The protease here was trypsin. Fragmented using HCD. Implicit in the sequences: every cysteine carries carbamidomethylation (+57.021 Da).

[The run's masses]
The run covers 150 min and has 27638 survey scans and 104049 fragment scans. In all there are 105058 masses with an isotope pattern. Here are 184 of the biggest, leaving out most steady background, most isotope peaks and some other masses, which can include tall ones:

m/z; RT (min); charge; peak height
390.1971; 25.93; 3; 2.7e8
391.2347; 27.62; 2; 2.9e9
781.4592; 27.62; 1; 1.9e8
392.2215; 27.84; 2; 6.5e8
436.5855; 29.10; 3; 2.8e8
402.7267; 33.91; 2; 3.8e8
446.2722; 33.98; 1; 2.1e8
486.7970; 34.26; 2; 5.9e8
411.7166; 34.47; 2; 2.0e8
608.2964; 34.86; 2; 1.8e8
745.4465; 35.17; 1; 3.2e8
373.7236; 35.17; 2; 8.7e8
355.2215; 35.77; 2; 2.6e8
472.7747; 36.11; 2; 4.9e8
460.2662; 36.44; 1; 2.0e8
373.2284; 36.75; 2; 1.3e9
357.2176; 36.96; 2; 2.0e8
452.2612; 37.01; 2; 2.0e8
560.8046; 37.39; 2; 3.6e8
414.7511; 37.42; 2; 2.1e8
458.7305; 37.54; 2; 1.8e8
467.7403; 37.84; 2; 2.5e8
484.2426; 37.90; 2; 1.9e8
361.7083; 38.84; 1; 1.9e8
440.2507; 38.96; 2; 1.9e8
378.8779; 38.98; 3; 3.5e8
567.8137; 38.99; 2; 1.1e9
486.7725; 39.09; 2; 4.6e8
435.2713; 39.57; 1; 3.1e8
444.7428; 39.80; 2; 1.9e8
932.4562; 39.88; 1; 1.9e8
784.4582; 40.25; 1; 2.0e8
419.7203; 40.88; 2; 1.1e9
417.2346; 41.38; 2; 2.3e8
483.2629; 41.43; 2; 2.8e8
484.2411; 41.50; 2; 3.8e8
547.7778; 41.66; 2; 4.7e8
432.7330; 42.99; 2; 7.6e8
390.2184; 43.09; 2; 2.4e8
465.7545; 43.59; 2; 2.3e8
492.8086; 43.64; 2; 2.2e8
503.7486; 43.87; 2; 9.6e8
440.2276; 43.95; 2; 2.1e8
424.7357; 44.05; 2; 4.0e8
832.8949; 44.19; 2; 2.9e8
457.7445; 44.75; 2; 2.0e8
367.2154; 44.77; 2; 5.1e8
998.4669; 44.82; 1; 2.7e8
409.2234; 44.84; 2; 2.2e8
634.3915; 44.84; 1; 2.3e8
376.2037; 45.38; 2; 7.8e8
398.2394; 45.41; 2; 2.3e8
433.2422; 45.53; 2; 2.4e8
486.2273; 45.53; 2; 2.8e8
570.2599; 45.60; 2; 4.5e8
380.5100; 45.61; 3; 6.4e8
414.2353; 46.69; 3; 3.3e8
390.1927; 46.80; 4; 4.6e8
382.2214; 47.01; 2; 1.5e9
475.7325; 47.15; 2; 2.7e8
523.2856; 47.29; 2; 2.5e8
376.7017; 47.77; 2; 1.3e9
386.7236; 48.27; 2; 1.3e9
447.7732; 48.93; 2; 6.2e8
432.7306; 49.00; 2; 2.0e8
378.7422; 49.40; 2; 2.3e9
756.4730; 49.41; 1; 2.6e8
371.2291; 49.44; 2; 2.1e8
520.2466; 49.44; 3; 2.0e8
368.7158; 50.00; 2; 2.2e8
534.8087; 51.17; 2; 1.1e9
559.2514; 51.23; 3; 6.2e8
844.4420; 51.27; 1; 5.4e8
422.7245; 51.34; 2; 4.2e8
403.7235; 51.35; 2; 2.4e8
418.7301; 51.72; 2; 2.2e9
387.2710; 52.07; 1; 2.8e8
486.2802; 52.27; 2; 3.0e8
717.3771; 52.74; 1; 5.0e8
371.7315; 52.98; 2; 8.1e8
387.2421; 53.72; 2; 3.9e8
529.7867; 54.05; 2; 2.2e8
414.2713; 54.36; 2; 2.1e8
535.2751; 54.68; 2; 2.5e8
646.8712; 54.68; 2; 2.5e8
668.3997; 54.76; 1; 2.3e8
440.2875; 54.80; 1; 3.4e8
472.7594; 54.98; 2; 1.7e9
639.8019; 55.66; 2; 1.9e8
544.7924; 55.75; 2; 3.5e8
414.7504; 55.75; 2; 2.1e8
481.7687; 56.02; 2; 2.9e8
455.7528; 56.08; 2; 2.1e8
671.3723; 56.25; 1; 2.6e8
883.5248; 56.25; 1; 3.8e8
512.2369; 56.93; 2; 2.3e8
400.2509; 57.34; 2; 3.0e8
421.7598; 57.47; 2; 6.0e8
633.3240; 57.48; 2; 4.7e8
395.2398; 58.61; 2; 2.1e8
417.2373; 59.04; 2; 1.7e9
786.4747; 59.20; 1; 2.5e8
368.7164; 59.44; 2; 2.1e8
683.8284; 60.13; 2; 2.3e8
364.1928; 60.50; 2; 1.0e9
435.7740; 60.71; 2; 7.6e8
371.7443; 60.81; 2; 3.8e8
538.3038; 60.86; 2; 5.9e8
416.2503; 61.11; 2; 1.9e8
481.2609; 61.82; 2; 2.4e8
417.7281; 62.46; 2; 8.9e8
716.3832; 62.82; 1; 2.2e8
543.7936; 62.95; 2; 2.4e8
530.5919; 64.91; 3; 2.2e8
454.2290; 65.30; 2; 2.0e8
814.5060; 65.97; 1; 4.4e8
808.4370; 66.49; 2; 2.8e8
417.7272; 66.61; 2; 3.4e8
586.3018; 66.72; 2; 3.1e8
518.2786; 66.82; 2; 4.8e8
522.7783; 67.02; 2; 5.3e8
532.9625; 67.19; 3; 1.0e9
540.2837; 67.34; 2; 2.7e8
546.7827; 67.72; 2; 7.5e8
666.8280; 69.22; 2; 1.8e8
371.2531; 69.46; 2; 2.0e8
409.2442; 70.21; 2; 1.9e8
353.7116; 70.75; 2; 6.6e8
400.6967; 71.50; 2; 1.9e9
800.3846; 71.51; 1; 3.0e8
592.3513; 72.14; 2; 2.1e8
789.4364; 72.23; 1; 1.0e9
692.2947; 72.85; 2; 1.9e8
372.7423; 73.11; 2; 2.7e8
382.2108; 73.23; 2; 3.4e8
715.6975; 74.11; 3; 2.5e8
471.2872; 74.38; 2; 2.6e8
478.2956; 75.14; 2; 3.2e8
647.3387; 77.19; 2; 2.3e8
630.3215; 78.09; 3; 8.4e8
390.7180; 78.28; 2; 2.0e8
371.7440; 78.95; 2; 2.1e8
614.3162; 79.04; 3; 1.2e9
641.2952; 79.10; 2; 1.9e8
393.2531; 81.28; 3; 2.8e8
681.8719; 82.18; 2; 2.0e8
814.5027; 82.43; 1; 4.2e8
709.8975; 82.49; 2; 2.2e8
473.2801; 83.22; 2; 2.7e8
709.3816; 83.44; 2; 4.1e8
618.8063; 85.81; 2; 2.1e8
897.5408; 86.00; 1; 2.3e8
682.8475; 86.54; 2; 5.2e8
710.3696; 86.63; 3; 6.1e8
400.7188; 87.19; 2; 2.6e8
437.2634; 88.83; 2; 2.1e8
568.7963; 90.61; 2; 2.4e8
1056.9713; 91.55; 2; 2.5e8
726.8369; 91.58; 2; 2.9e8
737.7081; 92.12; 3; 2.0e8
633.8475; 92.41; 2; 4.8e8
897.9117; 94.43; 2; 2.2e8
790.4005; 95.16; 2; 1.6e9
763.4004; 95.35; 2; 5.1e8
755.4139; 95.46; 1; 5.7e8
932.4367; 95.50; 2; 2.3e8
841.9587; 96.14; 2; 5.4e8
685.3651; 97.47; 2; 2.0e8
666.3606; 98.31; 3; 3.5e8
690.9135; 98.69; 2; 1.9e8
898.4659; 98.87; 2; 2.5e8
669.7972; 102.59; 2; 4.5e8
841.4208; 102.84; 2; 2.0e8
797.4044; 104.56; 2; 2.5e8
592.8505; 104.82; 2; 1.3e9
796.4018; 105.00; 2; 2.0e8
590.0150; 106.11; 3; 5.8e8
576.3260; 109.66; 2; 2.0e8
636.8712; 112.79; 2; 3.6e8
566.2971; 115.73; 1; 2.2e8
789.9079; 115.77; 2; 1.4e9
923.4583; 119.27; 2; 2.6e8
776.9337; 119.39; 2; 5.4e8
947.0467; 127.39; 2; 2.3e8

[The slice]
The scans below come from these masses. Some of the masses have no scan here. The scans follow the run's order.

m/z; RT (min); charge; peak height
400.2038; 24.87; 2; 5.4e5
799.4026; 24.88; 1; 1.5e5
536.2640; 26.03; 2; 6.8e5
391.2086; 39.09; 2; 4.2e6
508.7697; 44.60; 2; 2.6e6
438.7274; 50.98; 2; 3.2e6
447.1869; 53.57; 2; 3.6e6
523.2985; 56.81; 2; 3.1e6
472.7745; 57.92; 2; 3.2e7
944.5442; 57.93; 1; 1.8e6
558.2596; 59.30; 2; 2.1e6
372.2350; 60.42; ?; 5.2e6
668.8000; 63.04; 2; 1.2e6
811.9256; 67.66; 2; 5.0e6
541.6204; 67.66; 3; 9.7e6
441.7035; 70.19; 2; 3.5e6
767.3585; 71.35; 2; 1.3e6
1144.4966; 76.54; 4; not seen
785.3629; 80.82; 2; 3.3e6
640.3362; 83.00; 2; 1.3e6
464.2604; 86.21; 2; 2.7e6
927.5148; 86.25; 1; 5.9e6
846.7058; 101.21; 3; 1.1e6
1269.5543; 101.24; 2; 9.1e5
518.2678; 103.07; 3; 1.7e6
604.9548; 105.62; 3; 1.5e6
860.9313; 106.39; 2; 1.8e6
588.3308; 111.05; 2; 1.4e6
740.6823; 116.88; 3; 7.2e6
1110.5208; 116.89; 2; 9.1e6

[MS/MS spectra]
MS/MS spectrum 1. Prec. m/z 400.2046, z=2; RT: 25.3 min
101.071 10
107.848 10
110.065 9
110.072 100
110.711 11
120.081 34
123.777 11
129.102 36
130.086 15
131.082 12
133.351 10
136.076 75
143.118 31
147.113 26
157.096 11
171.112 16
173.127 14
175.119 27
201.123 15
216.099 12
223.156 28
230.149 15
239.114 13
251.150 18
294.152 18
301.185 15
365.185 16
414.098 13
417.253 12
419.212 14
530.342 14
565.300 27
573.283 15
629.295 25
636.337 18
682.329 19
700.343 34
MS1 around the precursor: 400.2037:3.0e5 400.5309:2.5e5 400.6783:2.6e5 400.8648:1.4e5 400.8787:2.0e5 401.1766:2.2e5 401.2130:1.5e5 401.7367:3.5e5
Matched peaks:
  129.102 y1-H2O
  130.086 y1-NH3
  136.076 Y immonium
  143.118 a2
  147.113 y1
  171.112 b2
  201.123 y2-NH3
  301.185 y3-CH4SO
  365.185 y3
  565.300 y5-CH4SO
  629.295 y5
  636.337 y6-CH4SO
Rank 1: VATYM[Oxidation]AK (95%)

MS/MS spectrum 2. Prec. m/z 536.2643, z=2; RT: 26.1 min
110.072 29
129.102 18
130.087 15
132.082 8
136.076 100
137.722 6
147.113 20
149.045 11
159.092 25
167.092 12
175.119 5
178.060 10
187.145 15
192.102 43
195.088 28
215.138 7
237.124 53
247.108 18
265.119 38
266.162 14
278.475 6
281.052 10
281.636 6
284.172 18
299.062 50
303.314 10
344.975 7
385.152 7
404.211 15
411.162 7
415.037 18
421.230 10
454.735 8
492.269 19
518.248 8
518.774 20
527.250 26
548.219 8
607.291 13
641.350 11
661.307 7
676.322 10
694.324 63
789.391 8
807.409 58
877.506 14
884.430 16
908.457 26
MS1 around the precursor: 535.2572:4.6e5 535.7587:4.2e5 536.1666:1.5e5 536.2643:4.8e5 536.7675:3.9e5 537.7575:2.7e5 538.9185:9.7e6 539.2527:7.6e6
Matched peaks:
  110.072 H immonium
  129.102 y1-H2O
  130.087 y1-NH3
  136.076 Y immonium
  147.113 y1
  187.145 internal-TL-CO
  215.138 internal-TL
  237.124 a2
  247.108 b2-H2O
  265.119 b2
  266.162 y2-H2O
  284.172 y2
  404.211 y7++
  411.162 internal-SDAH
  421.230 y3
  454.735 y8++
  492.269 y4
  527.250 precursor-H2O++
  607.291 y5
  676.322 y6-H2O
  694.324 y6
  789.391 y7-H2O
  807.409 y7
  908.457 y8
Rank 1: YTLSDAHHK (99%)

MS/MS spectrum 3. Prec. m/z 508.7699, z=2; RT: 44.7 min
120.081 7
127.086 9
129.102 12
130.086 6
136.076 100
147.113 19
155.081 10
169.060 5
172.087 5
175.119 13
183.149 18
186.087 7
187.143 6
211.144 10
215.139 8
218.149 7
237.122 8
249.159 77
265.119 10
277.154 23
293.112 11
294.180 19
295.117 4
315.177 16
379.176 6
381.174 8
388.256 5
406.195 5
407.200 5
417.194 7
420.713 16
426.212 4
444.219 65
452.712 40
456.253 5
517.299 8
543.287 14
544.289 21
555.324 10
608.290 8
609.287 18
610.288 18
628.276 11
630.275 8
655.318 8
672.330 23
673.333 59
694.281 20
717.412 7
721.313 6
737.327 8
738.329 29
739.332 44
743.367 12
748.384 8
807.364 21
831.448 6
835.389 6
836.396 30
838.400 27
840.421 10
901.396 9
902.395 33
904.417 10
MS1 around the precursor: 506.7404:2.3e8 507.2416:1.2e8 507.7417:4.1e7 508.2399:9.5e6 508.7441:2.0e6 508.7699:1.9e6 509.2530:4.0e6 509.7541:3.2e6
Matched peaks:
  129.102 y1-H2O
  130.086 y1-NH3
  147.113 y1
  169.060 b2-NH3
  186.087 b2
  388.256 y3
  517.299 y4
  717.412 y6
  739.332 b7-H2O
  831.448 y7
Rank 1: ANNSLEQLK (80%)

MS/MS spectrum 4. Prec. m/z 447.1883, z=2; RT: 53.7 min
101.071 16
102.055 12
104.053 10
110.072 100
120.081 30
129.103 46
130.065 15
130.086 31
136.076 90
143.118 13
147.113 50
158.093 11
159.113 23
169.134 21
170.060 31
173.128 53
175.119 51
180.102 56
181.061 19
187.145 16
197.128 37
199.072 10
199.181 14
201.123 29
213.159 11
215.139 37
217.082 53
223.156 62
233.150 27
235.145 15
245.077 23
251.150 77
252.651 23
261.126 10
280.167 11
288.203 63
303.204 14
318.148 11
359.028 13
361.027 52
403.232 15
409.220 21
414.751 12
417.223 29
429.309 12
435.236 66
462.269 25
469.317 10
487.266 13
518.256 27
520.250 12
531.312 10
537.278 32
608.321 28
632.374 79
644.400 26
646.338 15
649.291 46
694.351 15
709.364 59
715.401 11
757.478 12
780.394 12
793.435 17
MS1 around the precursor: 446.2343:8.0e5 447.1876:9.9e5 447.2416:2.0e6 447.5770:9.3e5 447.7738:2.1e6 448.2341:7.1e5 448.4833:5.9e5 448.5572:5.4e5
Matched peaks:
  102.055 E immonium
  104.053 M immonium
  158.093 y1-NH3
  175.119 y1
  217.082 a2
  245.077 b2
  288.203 y2
  403.232 y3
  518.256 y4
  649.291 y5
Rank 1: DEMDDLR (98%)
Likely co-fragmented peptide: HIIIDGVK, charge 2, m/z 447.77; its peaks: y1 147.113, b2 251.150, y3 303.204, y5 531.312, y6 644.400, y7 757.478

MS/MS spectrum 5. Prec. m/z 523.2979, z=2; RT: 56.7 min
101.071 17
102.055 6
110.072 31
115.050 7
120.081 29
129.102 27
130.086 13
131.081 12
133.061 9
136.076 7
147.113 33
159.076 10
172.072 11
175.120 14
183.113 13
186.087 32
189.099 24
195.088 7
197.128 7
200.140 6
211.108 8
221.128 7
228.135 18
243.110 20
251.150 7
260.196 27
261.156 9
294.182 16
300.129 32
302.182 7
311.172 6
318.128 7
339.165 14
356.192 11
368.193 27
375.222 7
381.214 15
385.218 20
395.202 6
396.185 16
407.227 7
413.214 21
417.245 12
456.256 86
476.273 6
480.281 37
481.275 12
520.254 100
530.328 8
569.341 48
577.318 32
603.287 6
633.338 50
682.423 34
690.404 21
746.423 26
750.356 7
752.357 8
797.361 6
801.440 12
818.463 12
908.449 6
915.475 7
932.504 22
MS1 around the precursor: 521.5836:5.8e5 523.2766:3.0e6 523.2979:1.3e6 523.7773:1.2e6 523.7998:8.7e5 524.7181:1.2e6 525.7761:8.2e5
Matched peaks:
  101.071 Q immonium
  129.102 y1-H2O
  130.086 y1-NH3
  147.113 y1
  200.140 a2
  211.108 b2-NH3
  228.135 b2
  260.196 y2
  318.128 internal-TTD
  339.165 b3-NH3
  356.192 b3
  375.222 y3
  476.273 y4
  577.318 y5
  690.404 y6
  801.440 y7-NH3
  818.463 y7
  915.475 y8-NH3
  932.504 y8
Rank 1: INQITTDLK (99%)

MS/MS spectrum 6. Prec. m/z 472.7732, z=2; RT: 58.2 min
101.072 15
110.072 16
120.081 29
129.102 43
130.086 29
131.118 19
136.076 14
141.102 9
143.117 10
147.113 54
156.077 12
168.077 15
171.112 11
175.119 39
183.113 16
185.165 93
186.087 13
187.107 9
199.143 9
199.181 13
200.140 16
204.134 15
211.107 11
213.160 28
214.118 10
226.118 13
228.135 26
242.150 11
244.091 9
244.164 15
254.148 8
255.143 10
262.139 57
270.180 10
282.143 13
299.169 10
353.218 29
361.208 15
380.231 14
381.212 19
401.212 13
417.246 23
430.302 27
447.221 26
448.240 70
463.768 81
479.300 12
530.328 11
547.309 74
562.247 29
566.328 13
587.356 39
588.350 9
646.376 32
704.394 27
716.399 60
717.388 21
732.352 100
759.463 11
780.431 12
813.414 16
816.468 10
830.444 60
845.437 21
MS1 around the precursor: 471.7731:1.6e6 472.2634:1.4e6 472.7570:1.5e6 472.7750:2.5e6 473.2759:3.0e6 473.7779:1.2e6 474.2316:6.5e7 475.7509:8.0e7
Matched peaks:
  101.072 a1
  129.102 y1-H2O
  130.086 y1-NH3
  147.113 y1
  168.077 b2-H2O
  186.087 b2
  262.139 y2
  282.143 b3-NH3
  299.169 b3
  361.208 y3
  380.231 y7++
  381.212 b4-NH3
  448.240 y4
  463.768 precursor-H2O++
  479.300 b5-H2O
  547.309 y5
  566.328 b6-H2O
  646.376 y6
  759.463 y7
  780.431 b8-H2O
Rank 1: QGLVVSVDK (99%)
Likely co-fragmented peptide: VLGIDGGEGK, charge 2, m/z 472.76; its peaks: y2 204.134, b2 213.160, b3 270.180, y5 447.221, y6 562.247, y8 732.352, y9 845.437

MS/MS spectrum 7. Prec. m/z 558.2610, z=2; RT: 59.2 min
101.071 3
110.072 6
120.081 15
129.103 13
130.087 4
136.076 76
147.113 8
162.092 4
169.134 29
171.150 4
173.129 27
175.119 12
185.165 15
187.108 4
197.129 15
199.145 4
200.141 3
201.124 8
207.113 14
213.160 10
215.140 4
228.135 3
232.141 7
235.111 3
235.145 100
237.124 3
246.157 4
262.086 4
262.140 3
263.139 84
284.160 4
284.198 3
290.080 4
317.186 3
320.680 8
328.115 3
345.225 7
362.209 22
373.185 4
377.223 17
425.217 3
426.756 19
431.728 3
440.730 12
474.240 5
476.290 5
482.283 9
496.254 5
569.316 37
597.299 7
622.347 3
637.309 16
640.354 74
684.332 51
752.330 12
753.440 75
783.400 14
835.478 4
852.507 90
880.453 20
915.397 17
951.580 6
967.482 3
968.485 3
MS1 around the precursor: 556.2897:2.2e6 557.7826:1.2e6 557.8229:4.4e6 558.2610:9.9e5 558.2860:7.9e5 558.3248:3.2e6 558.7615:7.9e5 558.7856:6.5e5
Matched peaks:
  136.076 Y immonium
  173.129 a2
  175.119 y1
  201.124 b2
  474.240 y4
  637.309 y5
  752.330 y6
  915.397 y7
Rank 1: SLYDYANNR (99%)

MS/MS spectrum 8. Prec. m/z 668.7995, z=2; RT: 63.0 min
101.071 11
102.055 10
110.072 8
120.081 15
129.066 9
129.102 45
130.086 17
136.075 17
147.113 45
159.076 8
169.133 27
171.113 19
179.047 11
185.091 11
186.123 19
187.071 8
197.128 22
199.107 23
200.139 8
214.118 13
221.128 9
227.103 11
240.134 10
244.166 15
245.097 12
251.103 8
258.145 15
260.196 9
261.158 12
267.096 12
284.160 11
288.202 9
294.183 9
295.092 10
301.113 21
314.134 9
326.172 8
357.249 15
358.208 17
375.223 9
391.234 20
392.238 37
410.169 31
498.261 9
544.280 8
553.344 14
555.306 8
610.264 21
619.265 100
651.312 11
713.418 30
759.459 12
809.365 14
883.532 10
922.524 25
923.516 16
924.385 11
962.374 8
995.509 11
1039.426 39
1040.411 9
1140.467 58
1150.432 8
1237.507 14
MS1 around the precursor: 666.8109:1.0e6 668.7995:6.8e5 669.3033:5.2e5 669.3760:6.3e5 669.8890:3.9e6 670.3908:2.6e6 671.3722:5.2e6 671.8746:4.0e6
Matched peaks:
  102.055 E immonium
  129.102 y1-H2O
  130.086 y1-NH3
  147.113 y1
  169.133 a2
  197.128 b2
  258.145 y2-H2O
  314.134 internal-PTD
  375.223 y3
  610.264 y10-H2O++
  619.265 y10++
  809.365 y6
  924.385 y7
  962.374 b8
  1039.426 y8
  1140.467 y9
  1237.507 y10
Rank 1: VPTDDW[Trp->Kynurenin]DEVEK (85%)

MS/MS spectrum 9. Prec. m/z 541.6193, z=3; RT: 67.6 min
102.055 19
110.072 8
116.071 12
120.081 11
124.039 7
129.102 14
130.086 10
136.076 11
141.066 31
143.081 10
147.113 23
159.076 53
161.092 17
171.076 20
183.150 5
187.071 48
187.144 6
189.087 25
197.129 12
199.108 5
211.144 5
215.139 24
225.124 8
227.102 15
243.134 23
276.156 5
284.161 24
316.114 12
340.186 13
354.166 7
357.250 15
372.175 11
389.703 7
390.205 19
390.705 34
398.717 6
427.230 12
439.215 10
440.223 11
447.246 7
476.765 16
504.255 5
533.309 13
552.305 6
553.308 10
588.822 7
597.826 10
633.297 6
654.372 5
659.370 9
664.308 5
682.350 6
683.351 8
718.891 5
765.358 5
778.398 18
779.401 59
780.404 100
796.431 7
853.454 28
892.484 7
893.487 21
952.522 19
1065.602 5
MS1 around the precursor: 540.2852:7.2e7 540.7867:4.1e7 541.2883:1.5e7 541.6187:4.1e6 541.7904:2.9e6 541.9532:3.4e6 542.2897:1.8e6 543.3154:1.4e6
Matched peaks:
  102.055 E immonium
  110.072 H immonium
  129.102 y1-H2O
  130.086 y1-NH3
  147.113 y1
  159.076 a2
  187.071 b2
  316.114 b3
  354.166 internal-EEL-H2O
  357.250 y3
  372.175 internal-EEL
  390.205 y7-NH3++
  398.717 y7++
  427.230 y8++
  476.765 y9++
  533.309 y10++
  588.822 y11-H2O++
  597.826 y11++
  654.372 y12++
  659.370 y6
  718.891 y13++
  779.401 y7-NH3
  796.431 y7
  853.454 y8
  952.522 y9
  1065.602 y10
Rank 1: GEELEIVGHNSTPLK (99%)

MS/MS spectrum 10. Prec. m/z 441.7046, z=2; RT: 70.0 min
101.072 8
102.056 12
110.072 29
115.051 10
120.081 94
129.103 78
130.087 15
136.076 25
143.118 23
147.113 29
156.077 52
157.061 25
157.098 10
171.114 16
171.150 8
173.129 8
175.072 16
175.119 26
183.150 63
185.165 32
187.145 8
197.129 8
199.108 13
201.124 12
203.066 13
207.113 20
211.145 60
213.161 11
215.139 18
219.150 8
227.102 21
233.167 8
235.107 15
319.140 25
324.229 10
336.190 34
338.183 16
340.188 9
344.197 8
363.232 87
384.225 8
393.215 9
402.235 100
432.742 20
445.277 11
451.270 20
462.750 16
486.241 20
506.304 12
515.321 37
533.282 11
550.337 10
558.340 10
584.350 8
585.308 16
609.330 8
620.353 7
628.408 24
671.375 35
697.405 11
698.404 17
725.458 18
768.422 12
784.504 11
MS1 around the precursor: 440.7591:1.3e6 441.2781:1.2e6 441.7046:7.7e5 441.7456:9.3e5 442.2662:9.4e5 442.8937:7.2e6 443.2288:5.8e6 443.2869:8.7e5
Matched peaks:
  110.072 H immonium
  120.081 F immonium
  136.076 Y immonium
  156.077 y1
  175.072 a2
  203.066 b2
  319.140 y2
  533.282 y4
Rank 1: SDFTLYH (55%)

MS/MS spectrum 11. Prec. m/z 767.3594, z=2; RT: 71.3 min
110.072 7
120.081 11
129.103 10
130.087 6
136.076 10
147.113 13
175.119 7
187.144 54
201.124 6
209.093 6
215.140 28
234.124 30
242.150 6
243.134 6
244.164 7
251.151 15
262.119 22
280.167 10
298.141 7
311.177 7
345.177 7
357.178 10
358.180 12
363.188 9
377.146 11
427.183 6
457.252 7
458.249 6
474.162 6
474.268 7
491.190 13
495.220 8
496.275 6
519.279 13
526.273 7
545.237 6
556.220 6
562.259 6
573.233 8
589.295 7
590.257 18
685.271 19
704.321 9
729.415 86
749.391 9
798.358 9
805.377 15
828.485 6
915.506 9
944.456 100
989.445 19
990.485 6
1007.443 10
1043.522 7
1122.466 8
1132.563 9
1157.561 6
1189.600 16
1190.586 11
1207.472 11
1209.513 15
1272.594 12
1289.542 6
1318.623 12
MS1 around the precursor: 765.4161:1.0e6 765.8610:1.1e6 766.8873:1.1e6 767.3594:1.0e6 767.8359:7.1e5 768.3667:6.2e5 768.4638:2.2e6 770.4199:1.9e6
Matched peaks:
  120.081 F immonium
  129.103 y1-H2O
  130.087 y1-NH3
  147.113 y1
  234.124 a2
  262.119 b2
  298.141 internal-PAE
  377.146 b3
  427.183 internal-PAEE
  474.162 b4-NH3
  491.190 b4
  562.259 a5
  573.233 b5-NH3
  590.257 b5
  685.271 internal-PAEEEE
  944.456 y8
  1043.522 y9
  1157.561 y10
  1272.594 y11
Rank 1: NFDNVPAEEEEIK (90%)

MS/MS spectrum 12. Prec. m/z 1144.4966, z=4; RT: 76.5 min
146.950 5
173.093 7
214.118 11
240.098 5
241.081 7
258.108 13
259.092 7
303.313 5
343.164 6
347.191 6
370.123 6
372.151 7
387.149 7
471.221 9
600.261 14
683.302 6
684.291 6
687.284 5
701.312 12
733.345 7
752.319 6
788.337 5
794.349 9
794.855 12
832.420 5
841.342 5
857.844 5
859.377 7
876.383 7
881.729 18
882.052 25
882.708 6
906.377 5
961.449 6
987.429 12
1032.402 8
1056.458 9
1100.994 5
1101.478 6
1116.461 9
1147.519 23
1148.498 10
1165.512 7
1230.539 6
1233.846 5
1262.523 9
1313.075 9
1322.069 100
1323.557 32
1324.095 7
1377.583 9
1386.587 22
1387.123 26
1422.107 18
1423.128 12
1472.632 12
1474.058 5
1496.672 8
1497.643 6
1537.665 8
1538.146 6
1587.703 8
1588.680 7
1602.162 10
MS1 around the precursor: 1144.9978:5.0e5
Matched peaks:
  173.093 internal-TA
  214.118 b2
  240.098 internal-EQ-H2O
  241.081 internal-EE-H2O
  258.108 internal-EQ
  259.092 internal-EE
  343.164 b3
  347.191 y3
  372.151 internal-NEQ
  387.149 internal-EQE
  471.221 b4
  600.261 b5
  683.302 b6-H2O
  684.291 b6-NH3
  701.312 b6
  733.345 y6
  788.337 b7
  794.349 y14++
  794.855 y14++ M+1
  832.420 y7
  859.377 b8
  881.729 y23+++
  961.449 y8
  987.429 b9
  1100.994 y19++
  1116.461 b10
  1147.519 y10
  1165.512 y20++
  1262.523 y11
  1313.075 y23-H2O++
  1322.069 y23++
  1377.583 y24-H2O++
  1386.587 y24++
  1422.107 y25++
  1472.632 y26++
  1587.703 y14
Rank 1: VNEQETSAQEQEEETAEPSEENEDRVPEVDGEEVQEEAEK (99%)

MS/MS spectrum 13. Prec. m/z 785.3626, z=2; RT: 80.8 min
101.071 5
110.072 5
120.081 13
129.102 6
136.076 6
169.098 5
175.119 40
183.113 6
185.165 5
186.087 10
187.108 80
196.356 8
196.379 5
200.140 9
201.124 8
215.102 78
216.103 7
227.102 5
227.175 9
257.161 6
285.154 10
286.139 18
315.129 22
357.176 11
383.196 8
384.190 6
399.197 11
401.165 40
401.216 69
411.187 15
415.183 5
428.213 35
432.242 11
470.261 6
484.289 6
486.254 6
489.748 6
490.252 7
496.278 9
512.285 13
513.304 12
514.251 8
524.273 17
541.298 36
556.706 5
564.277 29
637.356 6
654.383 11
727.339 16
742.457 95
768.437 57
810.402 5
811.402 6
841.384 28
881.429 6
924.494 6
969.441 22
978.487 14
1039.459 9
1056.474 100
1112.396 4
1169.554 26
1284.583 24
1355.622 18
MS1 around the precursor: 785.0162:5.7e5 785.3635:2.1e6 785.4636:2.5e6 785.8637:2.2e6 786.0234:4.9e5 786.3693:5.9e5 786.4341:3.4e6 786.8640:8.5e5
Matched peaks:
  101.071 Q immonium
  136.076 Y immonium
  175.119 y1
  183.113 internal-IS-H2O
  187.108 a2
  201.124 internal-IS
  215.102 b2
  216.103 b2 M+1
  227.102 internal-PE
  286.139 b3
  384.190 y3-NH3
  401.165 b4
  401.216 y3
  486.254 a5
  514.251 b5
  564.277 y4
  727.339 y5
  841.384 y6
  969.441 y7
  1056.474 y8
  1169.554 y9
  1284.583 y10
  1355.622 y11
Rank 1: DVADISQNYYPER (99%)

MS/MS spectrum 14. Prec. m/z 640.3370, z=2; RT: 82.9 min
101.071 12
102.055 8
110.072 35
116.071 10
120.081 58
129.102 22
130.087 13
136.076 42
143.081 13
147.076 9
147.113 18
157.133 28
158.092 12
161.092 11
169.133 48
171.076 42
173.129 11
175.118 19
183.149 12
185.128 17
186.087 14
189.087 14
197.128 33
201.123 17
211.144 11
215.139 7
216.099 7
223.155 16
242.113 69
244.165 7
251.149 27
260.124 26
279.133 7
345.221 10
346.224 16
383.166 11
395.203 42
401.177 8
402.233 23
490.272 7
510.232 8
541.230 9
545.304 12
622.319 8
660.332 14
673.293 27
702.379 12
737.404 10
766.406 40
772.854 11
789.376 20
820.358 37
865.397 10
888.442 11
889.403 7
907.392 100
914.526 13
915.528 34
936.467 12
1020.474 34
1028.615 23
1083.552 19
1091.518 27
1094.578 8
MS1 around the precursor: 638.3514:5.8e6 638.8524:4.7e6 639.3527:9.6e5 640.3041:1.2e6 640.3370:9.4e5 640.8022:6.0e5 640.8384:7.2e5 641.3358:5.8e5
Matched peaks:
  120.081 F immonium
  129.102 y1-H2O
  130.087 y1-NH3
  147.113 y1
  169.133 a2
  197.128 b2
  201.123 y2-NH3
  402.233 y4
  702.379 y8
  936.467 y10
  1083.552 y11
Rank 1: PVFSFGAATPSAK (70%)

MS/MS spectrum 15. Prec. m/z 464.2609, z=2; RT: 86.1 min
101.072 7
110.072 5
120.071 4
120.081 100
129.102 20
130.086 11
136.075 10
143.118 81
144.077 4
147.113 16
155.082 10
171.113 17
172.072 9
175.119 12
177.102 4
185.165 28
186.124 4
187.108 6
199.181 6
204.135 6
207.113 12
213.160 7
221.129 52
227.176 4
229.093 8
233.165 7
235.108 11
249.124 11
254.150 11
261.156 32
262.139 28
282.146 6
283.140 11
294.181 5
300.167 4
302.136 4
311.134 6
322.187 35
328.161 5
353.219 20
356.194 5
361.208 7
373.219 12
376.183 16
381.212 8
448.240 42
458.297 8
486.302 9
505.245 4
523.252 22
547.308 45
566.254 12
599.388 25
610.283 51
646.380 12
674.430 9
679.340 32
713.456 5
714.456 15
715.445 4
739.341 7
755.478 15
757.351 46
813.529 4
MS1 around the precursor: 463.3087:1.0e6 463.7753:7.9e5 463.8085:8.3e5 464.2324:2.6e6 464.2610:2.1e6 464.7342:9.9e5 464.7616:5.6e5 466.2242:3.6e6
Compared with scan 6, this peptide measures about 17.02 Da lighter. Shared peaks include scan 6's y1, y2, y3, y4, y5 and y6. Moved by the same mass: that scan's b3 to 282.146.
Matched peaks:
  101.072 Q immonium
  129.102 y1-H2O
  130.086 y1-NH3
  147.113 y1
  254.150 a3
  262.139 y2
  282.146 b3
  353.219 a4
  361.208 y3
  381.212 b4
  448.240 y4
  547.308 y5
  646.380 y6
Rank 1: [Gln->pyro-Glu]-QGLVVSVDK (99%)

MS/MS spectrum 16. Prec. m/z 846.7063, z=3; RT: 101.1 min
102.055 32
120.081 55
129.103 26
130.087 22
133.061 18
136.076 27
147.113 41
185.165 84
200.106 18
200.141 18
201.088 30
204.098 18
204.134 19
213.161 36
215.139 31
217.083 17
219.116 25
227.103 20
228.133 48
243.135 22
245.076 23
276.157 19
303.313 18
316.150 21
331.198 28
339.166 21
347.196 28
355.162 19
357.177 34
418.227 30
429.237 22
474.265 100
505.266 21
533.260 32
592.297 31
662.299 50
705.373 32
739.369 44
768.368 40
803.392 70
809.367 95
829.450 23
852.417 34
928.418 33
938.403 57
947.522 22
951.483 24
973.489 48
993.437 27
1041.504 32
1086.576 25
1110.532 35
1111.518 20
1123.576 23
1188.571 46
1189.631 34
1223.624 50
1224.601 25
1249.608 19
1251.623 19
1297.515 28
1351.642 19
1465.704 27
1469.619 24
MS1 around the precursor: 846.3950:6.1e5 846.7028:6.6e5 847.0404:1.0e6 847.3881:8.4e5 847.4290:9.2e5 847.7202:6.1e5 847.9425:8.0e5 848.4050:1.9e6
Matched peaks:
  102.055 E immonium
  120.081 F immonium
  129.103 y1-H2O
  130.087 y1-NH3
  147.113 y1
  185.165 a2
  213.161 b2
  276.157 y2
  316.150 internal-SLD
  347.196 y3
  418.227 y4
  429.237 internal-ISLD
  533.260 y5
  662.299 y6
  809.367 y7
  938.403 y8
  1297.515 y11
Rank 1: VISLDLNNNEEDDEEFEDAAEK (90%)

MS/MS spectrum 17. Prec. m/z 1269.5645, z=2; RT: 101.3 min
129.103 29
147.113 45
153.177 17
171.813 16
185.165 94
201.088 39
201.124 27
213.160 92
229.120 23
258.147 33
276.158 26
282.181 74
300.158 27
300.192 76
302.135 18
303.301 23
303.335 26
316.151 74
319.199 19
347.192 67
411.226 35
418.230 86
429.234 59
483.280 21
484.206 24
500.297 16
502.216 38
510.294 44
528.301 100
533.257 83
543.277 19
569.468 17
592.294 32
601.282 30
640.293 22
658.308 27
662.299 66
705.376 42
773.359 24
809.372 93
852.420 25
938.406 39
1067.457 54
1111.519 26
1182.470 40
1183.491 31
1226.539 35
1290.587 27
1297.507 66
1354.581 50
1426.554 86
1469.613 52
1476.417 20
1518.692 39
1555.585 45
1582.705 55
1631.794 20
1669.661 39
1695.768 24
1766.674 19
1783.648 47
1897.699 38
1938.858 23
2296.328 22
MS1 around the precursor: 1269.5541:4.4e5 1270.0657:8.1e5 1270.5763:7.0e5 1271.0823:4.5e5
Same neutral mass as scan 16, in a different charge state and at about the same time. Shared peaks include that scan's y2, y3, y4, y5, y6, y7, y8 and y11.
Matched peaks:
  129.103 y1-H2O
  147.113 y1
  185.165 a2
  201.088 internal-AE
  201.124 internal-IS
  213.160 b2
  229.120 internal-LD
  258.147 y2-H2O
  276.158 y2
  282.181 b3-H2O
  300.192 b3
  316.151 internal-SLD
  347.192 y3
  418.230 y4
  429.234 internal-ISLD
  510.294 b5-H2O
  528.301 b5
  533.257 y5
  662.299 y6
  809.372 y7
  938.406 y8
  1067.457 y9
  1182.470 y10
  1297.507 y11
  1426.554 y12
  1555.585 y13
  1582.705 b14-H2O
  1669.661 y14
  1766.674 y15-NH3
  1783.648 y15
  1897.699 y16
Rank 1: VISLDLNNNEEDDEEFEDAAEK (90%)

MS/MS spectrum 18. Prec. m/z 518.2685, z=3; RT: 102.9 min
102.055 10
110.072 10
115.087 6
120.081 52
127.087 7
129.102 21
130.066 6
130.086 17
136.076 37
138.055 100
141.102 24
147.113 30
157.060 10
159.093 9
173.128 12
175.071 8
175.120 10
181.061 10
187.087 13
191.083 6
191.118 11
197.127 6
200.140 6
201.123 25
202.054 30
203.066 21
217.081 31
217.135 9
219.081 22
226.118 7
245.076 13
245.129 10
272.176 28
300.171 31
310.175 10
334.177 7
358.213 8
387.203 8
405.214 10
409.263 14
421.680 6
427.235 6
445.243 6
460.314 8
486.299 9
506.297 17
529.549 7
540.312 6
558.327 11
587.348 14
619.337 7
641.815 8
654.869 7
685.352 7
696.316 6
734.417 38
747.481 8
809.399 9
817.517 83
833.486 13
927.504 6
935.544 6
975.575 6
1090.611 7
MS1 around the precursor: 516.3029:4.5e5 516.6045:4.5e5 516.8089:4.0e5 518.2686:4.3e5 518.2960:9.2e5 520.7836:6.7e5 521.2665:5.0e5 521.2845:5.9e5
Matched peaks:
  102.055 E immonium
  120.081 F immonium
  129.102 y1-H2O
  130.086 y1-NH3
  136.076 Y immonium
  147.113 y1
  217.081 a2
  245.076 b2
  310.175 y2
  506.297 y4
  619.337 y10++
  654.869 y11++
  747.481 y6
  975.575 y8
  1090.611 y9
Rank 1: DEAFDDLLKPVYK (99%)

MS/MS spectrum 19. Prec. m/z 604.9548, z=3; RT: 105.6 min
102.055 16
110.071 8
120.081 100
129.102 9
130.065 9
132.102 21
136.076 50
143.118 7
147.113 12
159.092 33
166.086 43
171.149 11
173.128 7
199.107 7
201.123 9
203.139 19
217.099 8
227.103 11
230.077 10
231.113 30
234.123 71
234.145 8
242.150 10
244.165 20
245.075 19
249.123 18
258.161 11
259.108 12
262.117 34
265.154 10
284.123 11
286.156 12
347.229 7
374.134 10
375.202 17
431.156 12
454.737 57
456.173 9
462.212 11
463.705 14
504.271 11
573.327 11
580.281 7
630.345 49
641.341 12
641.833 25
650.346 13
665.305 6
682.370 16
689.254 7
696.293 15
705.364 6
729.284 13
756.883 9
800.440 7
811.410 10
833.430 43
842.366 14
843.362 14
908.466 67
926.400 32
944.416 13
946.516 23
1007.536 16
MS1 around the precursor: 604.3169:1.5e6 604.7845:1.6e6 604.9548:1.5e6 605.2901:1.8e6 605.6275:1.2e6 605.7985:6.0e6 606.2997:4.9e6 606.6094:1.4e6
Matched peaks:
  102.055 a1
  110.071 H immonium
  120.081 F immonium
  129.102 y1-H2O
  147.113 y1
  159.092 W immonium
  244.165 y2
  249.123 a2
  259.108 b2-H2O
  374.134 b3-H2O
  431.156 internal-DEW
  454.737 y8++
  504.271 y9++
  665.305 internal-PEHMLG
  682.370 y6
  689.254 b5-H2O
  811.410 y7
  908.466 y8
  1007.536 y9
Rank 1: EFDEWVVPEHMLGPK (90%)

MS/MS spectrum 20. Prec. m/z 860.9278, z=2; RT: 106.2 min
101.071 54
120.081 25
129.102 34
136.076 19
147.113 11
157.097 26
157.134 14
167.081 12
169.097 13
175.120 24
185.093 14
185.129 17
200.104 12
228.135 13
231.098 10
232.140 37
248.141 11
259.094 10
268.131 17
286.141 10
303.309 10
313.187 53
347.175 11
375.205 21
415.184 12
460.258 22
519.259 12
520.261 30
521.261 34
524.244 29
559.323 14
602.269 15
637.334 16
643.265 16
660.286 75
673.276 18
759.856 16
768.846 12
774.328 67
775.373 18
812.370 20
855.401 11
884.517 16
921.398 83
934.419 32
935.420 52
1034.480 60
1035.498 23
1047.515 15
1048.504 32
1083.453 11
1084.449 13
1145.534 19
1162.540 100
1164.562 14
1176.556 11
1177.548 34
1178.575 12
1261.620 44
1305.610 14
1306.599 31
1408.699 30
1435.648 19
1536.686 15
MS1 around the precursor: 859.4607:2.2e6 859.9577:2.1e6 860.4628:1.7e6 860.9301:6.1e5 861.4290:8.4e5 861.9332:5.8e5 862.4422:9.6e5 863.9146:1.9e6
Matched peaks:
  101.071 Q immonium
  120.081 F immonium
  157.134 a2
  175.120 y1
  185.129 b2
  200.104 internal-AQ
  228.135 internal-VQ
  313.187 b3
  375.205 internal-QFV
  460.258 b4
  559.323 b5
  643.265 y5-NH3
  660.286 y5
  774.328 y6
  921.398 y7
  1034.480 y8
  1145.534 y9-NH3
  1162.540 y9
  1261.620 y10
  1408.699 y11
Rank 1: LAQFVQLFNPNNCR (90%)

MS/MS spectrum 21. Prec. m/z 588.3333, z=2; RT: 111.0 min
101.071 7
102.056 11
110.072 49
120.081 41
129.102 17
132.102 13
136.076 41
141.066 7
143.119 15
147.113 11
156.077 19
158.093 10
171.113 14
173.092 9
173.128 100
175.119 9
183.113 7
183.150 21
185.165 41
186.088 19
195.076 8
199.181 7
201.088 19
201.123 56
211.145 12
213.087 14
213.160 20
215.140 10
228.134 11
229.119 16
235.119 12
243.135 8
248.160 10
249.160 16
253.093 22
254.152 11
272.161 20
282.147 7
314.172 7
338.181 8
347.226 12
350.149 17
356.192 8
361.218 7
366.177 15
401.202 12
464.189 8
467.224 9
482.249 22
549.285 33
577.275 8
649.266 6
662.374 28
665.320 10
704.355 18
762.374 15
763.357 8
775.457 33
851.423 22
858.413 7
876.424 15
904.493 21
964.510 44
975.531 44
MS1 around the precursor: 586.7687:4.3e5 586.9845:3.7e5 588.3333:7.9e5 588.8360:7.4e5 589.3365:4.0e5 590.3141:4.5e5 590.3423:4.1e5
Matched peaks:
  102.056 E immonium
  129.102 y1-H2O
  147.113 y1
  173.128 a2
  183.113 b2-H2O
  201.123 b2
  248.160 y2
  254.152 b3-H2O
  272.161 b3
  314.172 internal-LAE
  347.226 y3
  401.202 b4
  549.285 y5
  662.374 y6
  775.457 y7
  904.493 y8
  975.531 y9
Rank 1: SLAELISDVTK (99%)
Likely co-fragmented peptide: VILFDLDSVR, charge 2, m/z 588.83; its peaks: y1 175.119, b2 213.160, y3 361.218, y6 704.355, y7 851.423, y8 964.510

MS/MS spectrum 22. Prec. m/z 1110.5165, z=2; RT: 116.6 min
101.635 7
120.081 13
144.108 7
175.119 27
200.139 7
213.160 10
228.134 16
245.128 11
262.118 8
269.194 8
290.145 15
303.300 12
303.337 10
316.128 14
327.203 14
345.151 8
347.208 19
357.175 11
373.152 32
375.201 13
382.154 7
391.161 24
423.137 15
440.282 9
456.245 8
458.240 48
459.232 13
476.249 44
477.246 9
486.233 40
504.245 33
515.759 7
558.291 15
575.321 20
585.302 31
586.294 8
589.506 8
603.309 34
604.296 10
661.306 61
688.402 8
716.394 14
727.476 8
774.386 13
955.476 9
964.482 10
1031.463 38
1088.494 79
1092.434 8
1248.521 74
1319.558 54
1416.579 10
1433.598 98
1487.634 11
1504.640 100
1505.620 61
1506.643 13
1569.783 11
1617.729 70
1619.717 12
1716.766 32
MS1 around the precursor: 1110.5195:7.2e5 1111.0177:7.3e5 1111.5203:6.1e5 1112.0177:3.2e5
Matched peaks:
  120.081 F immonium
  175.119 y1
  213.160 internal-IV
  228.134 internal-GGI
  262.118 internal-FGG
  290.145 y2
  316.128 b3-H2O
  327.203 internal-GGIV
  373.152 b4-H2O
  375.201 internal-FGGI
  391.161 b4
  476.249 a5
  486.233 b5-H2O
  504.245 b5
  575.321 a6
  585.302 b6-H2O
  603.309 b6
  661.306 y5
  688.402 a7
  716.394 b7
  774.386 y6
  955.476 b10-NH3
  1031.463 y8
  1088.494 y9
  1248.521 y10
  1319.558 y11
  1416.579 y12-NH3
  1433.598 y12
  1487.634 y13-NH3
  1504.640 y13
  1617.729 y14
  1716.766 y15
Rank 1: EFGGIVLANACGPCIGQWDR (99%)

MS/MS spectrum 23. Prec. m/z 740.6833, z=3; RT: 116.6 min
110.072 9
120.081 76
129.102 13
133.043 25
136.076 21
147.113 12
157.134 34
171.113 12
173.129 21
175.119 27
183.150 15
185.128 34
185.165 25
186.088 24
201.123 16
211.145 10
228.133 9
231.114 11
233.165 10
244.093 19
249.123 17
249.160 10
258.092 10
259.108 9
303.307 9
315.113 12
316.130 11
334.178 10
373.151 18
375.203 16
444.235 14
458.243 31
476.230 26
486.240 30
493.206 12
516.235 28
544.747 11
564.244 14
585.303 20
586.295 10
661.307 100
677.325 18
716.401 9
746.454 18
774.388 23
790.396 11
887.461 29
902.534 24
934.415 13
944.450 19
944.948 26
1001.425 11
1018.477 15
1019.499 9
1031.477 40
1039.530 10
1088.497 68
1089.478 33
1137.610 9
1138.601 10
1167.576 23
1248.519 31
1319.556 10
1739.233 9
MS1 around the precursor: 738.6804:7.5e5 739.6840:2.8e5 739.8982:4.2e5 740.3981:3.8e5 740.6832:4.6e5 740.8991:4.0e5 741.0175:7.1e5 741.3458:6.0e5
The same neutral mass as scan 22, at another charge and at about the same time. Shared peaks include scan 22's b7, y1, y5, y6, y8, y9, y10 and y11.
Matched peaks:
  120.081 F immonium
  133.043 C(cam) immonium
  157.134 internal-LA-CO
  171.113 internal-GI
  175.119 y1
  185.128 internal-LA
  186.088 internal-AN
  228.133 internal-GGI
  249.123 a2
  258.092 internal-PC
  259.108 b2-H2O
  315.113 internal-CGP
  316.130 b3-H2O
  373.151 b4-H2O
  375.203 internal-FGGI
  476.230 y3
  486.240 b5-H2O
  516.235 y8++
  544.747 y9++
  585.303 b6-H2O
  661.307 y5
  716.401 b7
  774.388 y6
  934.415 y7
  1031.477 y8
  1088.497 y9
  1248.519 y10
  1319.556 y11
Rank 1: EFGGIVLANACGPCIGQWDR (99%)

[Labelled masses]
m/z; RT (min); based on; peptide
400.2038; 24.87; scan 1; VATYM[Oxidation]AK
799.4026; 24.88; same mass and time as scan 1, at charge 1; VATYM[Oxidation]AK
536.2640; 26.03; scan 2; YTLSDAHHK
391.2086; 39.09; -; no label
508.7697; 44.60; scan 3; ANNSLEQLK (uncertain)
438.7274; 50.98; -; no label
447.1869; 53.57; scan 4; DEMDDLR
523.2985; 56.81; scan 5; INQITTDLK
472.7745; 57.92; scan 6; QGLVVSVDK
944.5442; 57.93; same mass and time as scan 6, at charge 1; QGLVVSVDK
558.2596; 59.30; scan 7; SLYDYANNR
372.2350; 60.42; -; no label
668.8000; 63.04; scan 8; VPTDDW[Trp->Kynurenin]DEVEK
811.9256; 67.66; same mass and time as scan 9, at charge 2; GEELEIVGHNSTPLK
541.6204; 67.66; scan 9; GEELEIVGHNSTPLK
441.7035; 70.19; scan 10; SDFTLYH (uncertain)
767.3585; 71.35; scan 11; NFDNVPAEEEEIK
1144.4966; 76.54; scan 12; VNEQETSAQEQEEETAEPSEENEDRVPEVDGEEVQEEAEK
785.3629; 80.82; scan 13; DVADISQNYYPER
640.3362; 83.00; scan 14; PVFSFGAATPSAK (uncertain)
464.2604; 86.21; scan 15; [Gln->pyro-Glu]-QGLVVSVDK
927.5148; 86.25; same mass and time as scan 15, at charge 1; [Gln->pyro-Glu]-QGLVVSVDK
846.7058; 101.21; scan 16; VISLDLNNNEEDDEEFEDAAEK
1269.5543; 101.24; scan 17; VISLDLNNNEEDDEEFEDAAEK
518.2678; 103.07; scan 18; DEAFDDLLKPVYK
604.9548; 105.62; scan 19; EFDEWVVPEHMLGPK
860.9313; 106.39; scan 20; LAQFVQLFNPNNCR
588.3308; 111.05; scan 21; SLAELISDVTK
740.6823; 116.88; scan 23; EFGGIVLANACGPCIGQWDR
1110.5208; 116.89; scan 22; EFGGIVLANACGPCIGQWDR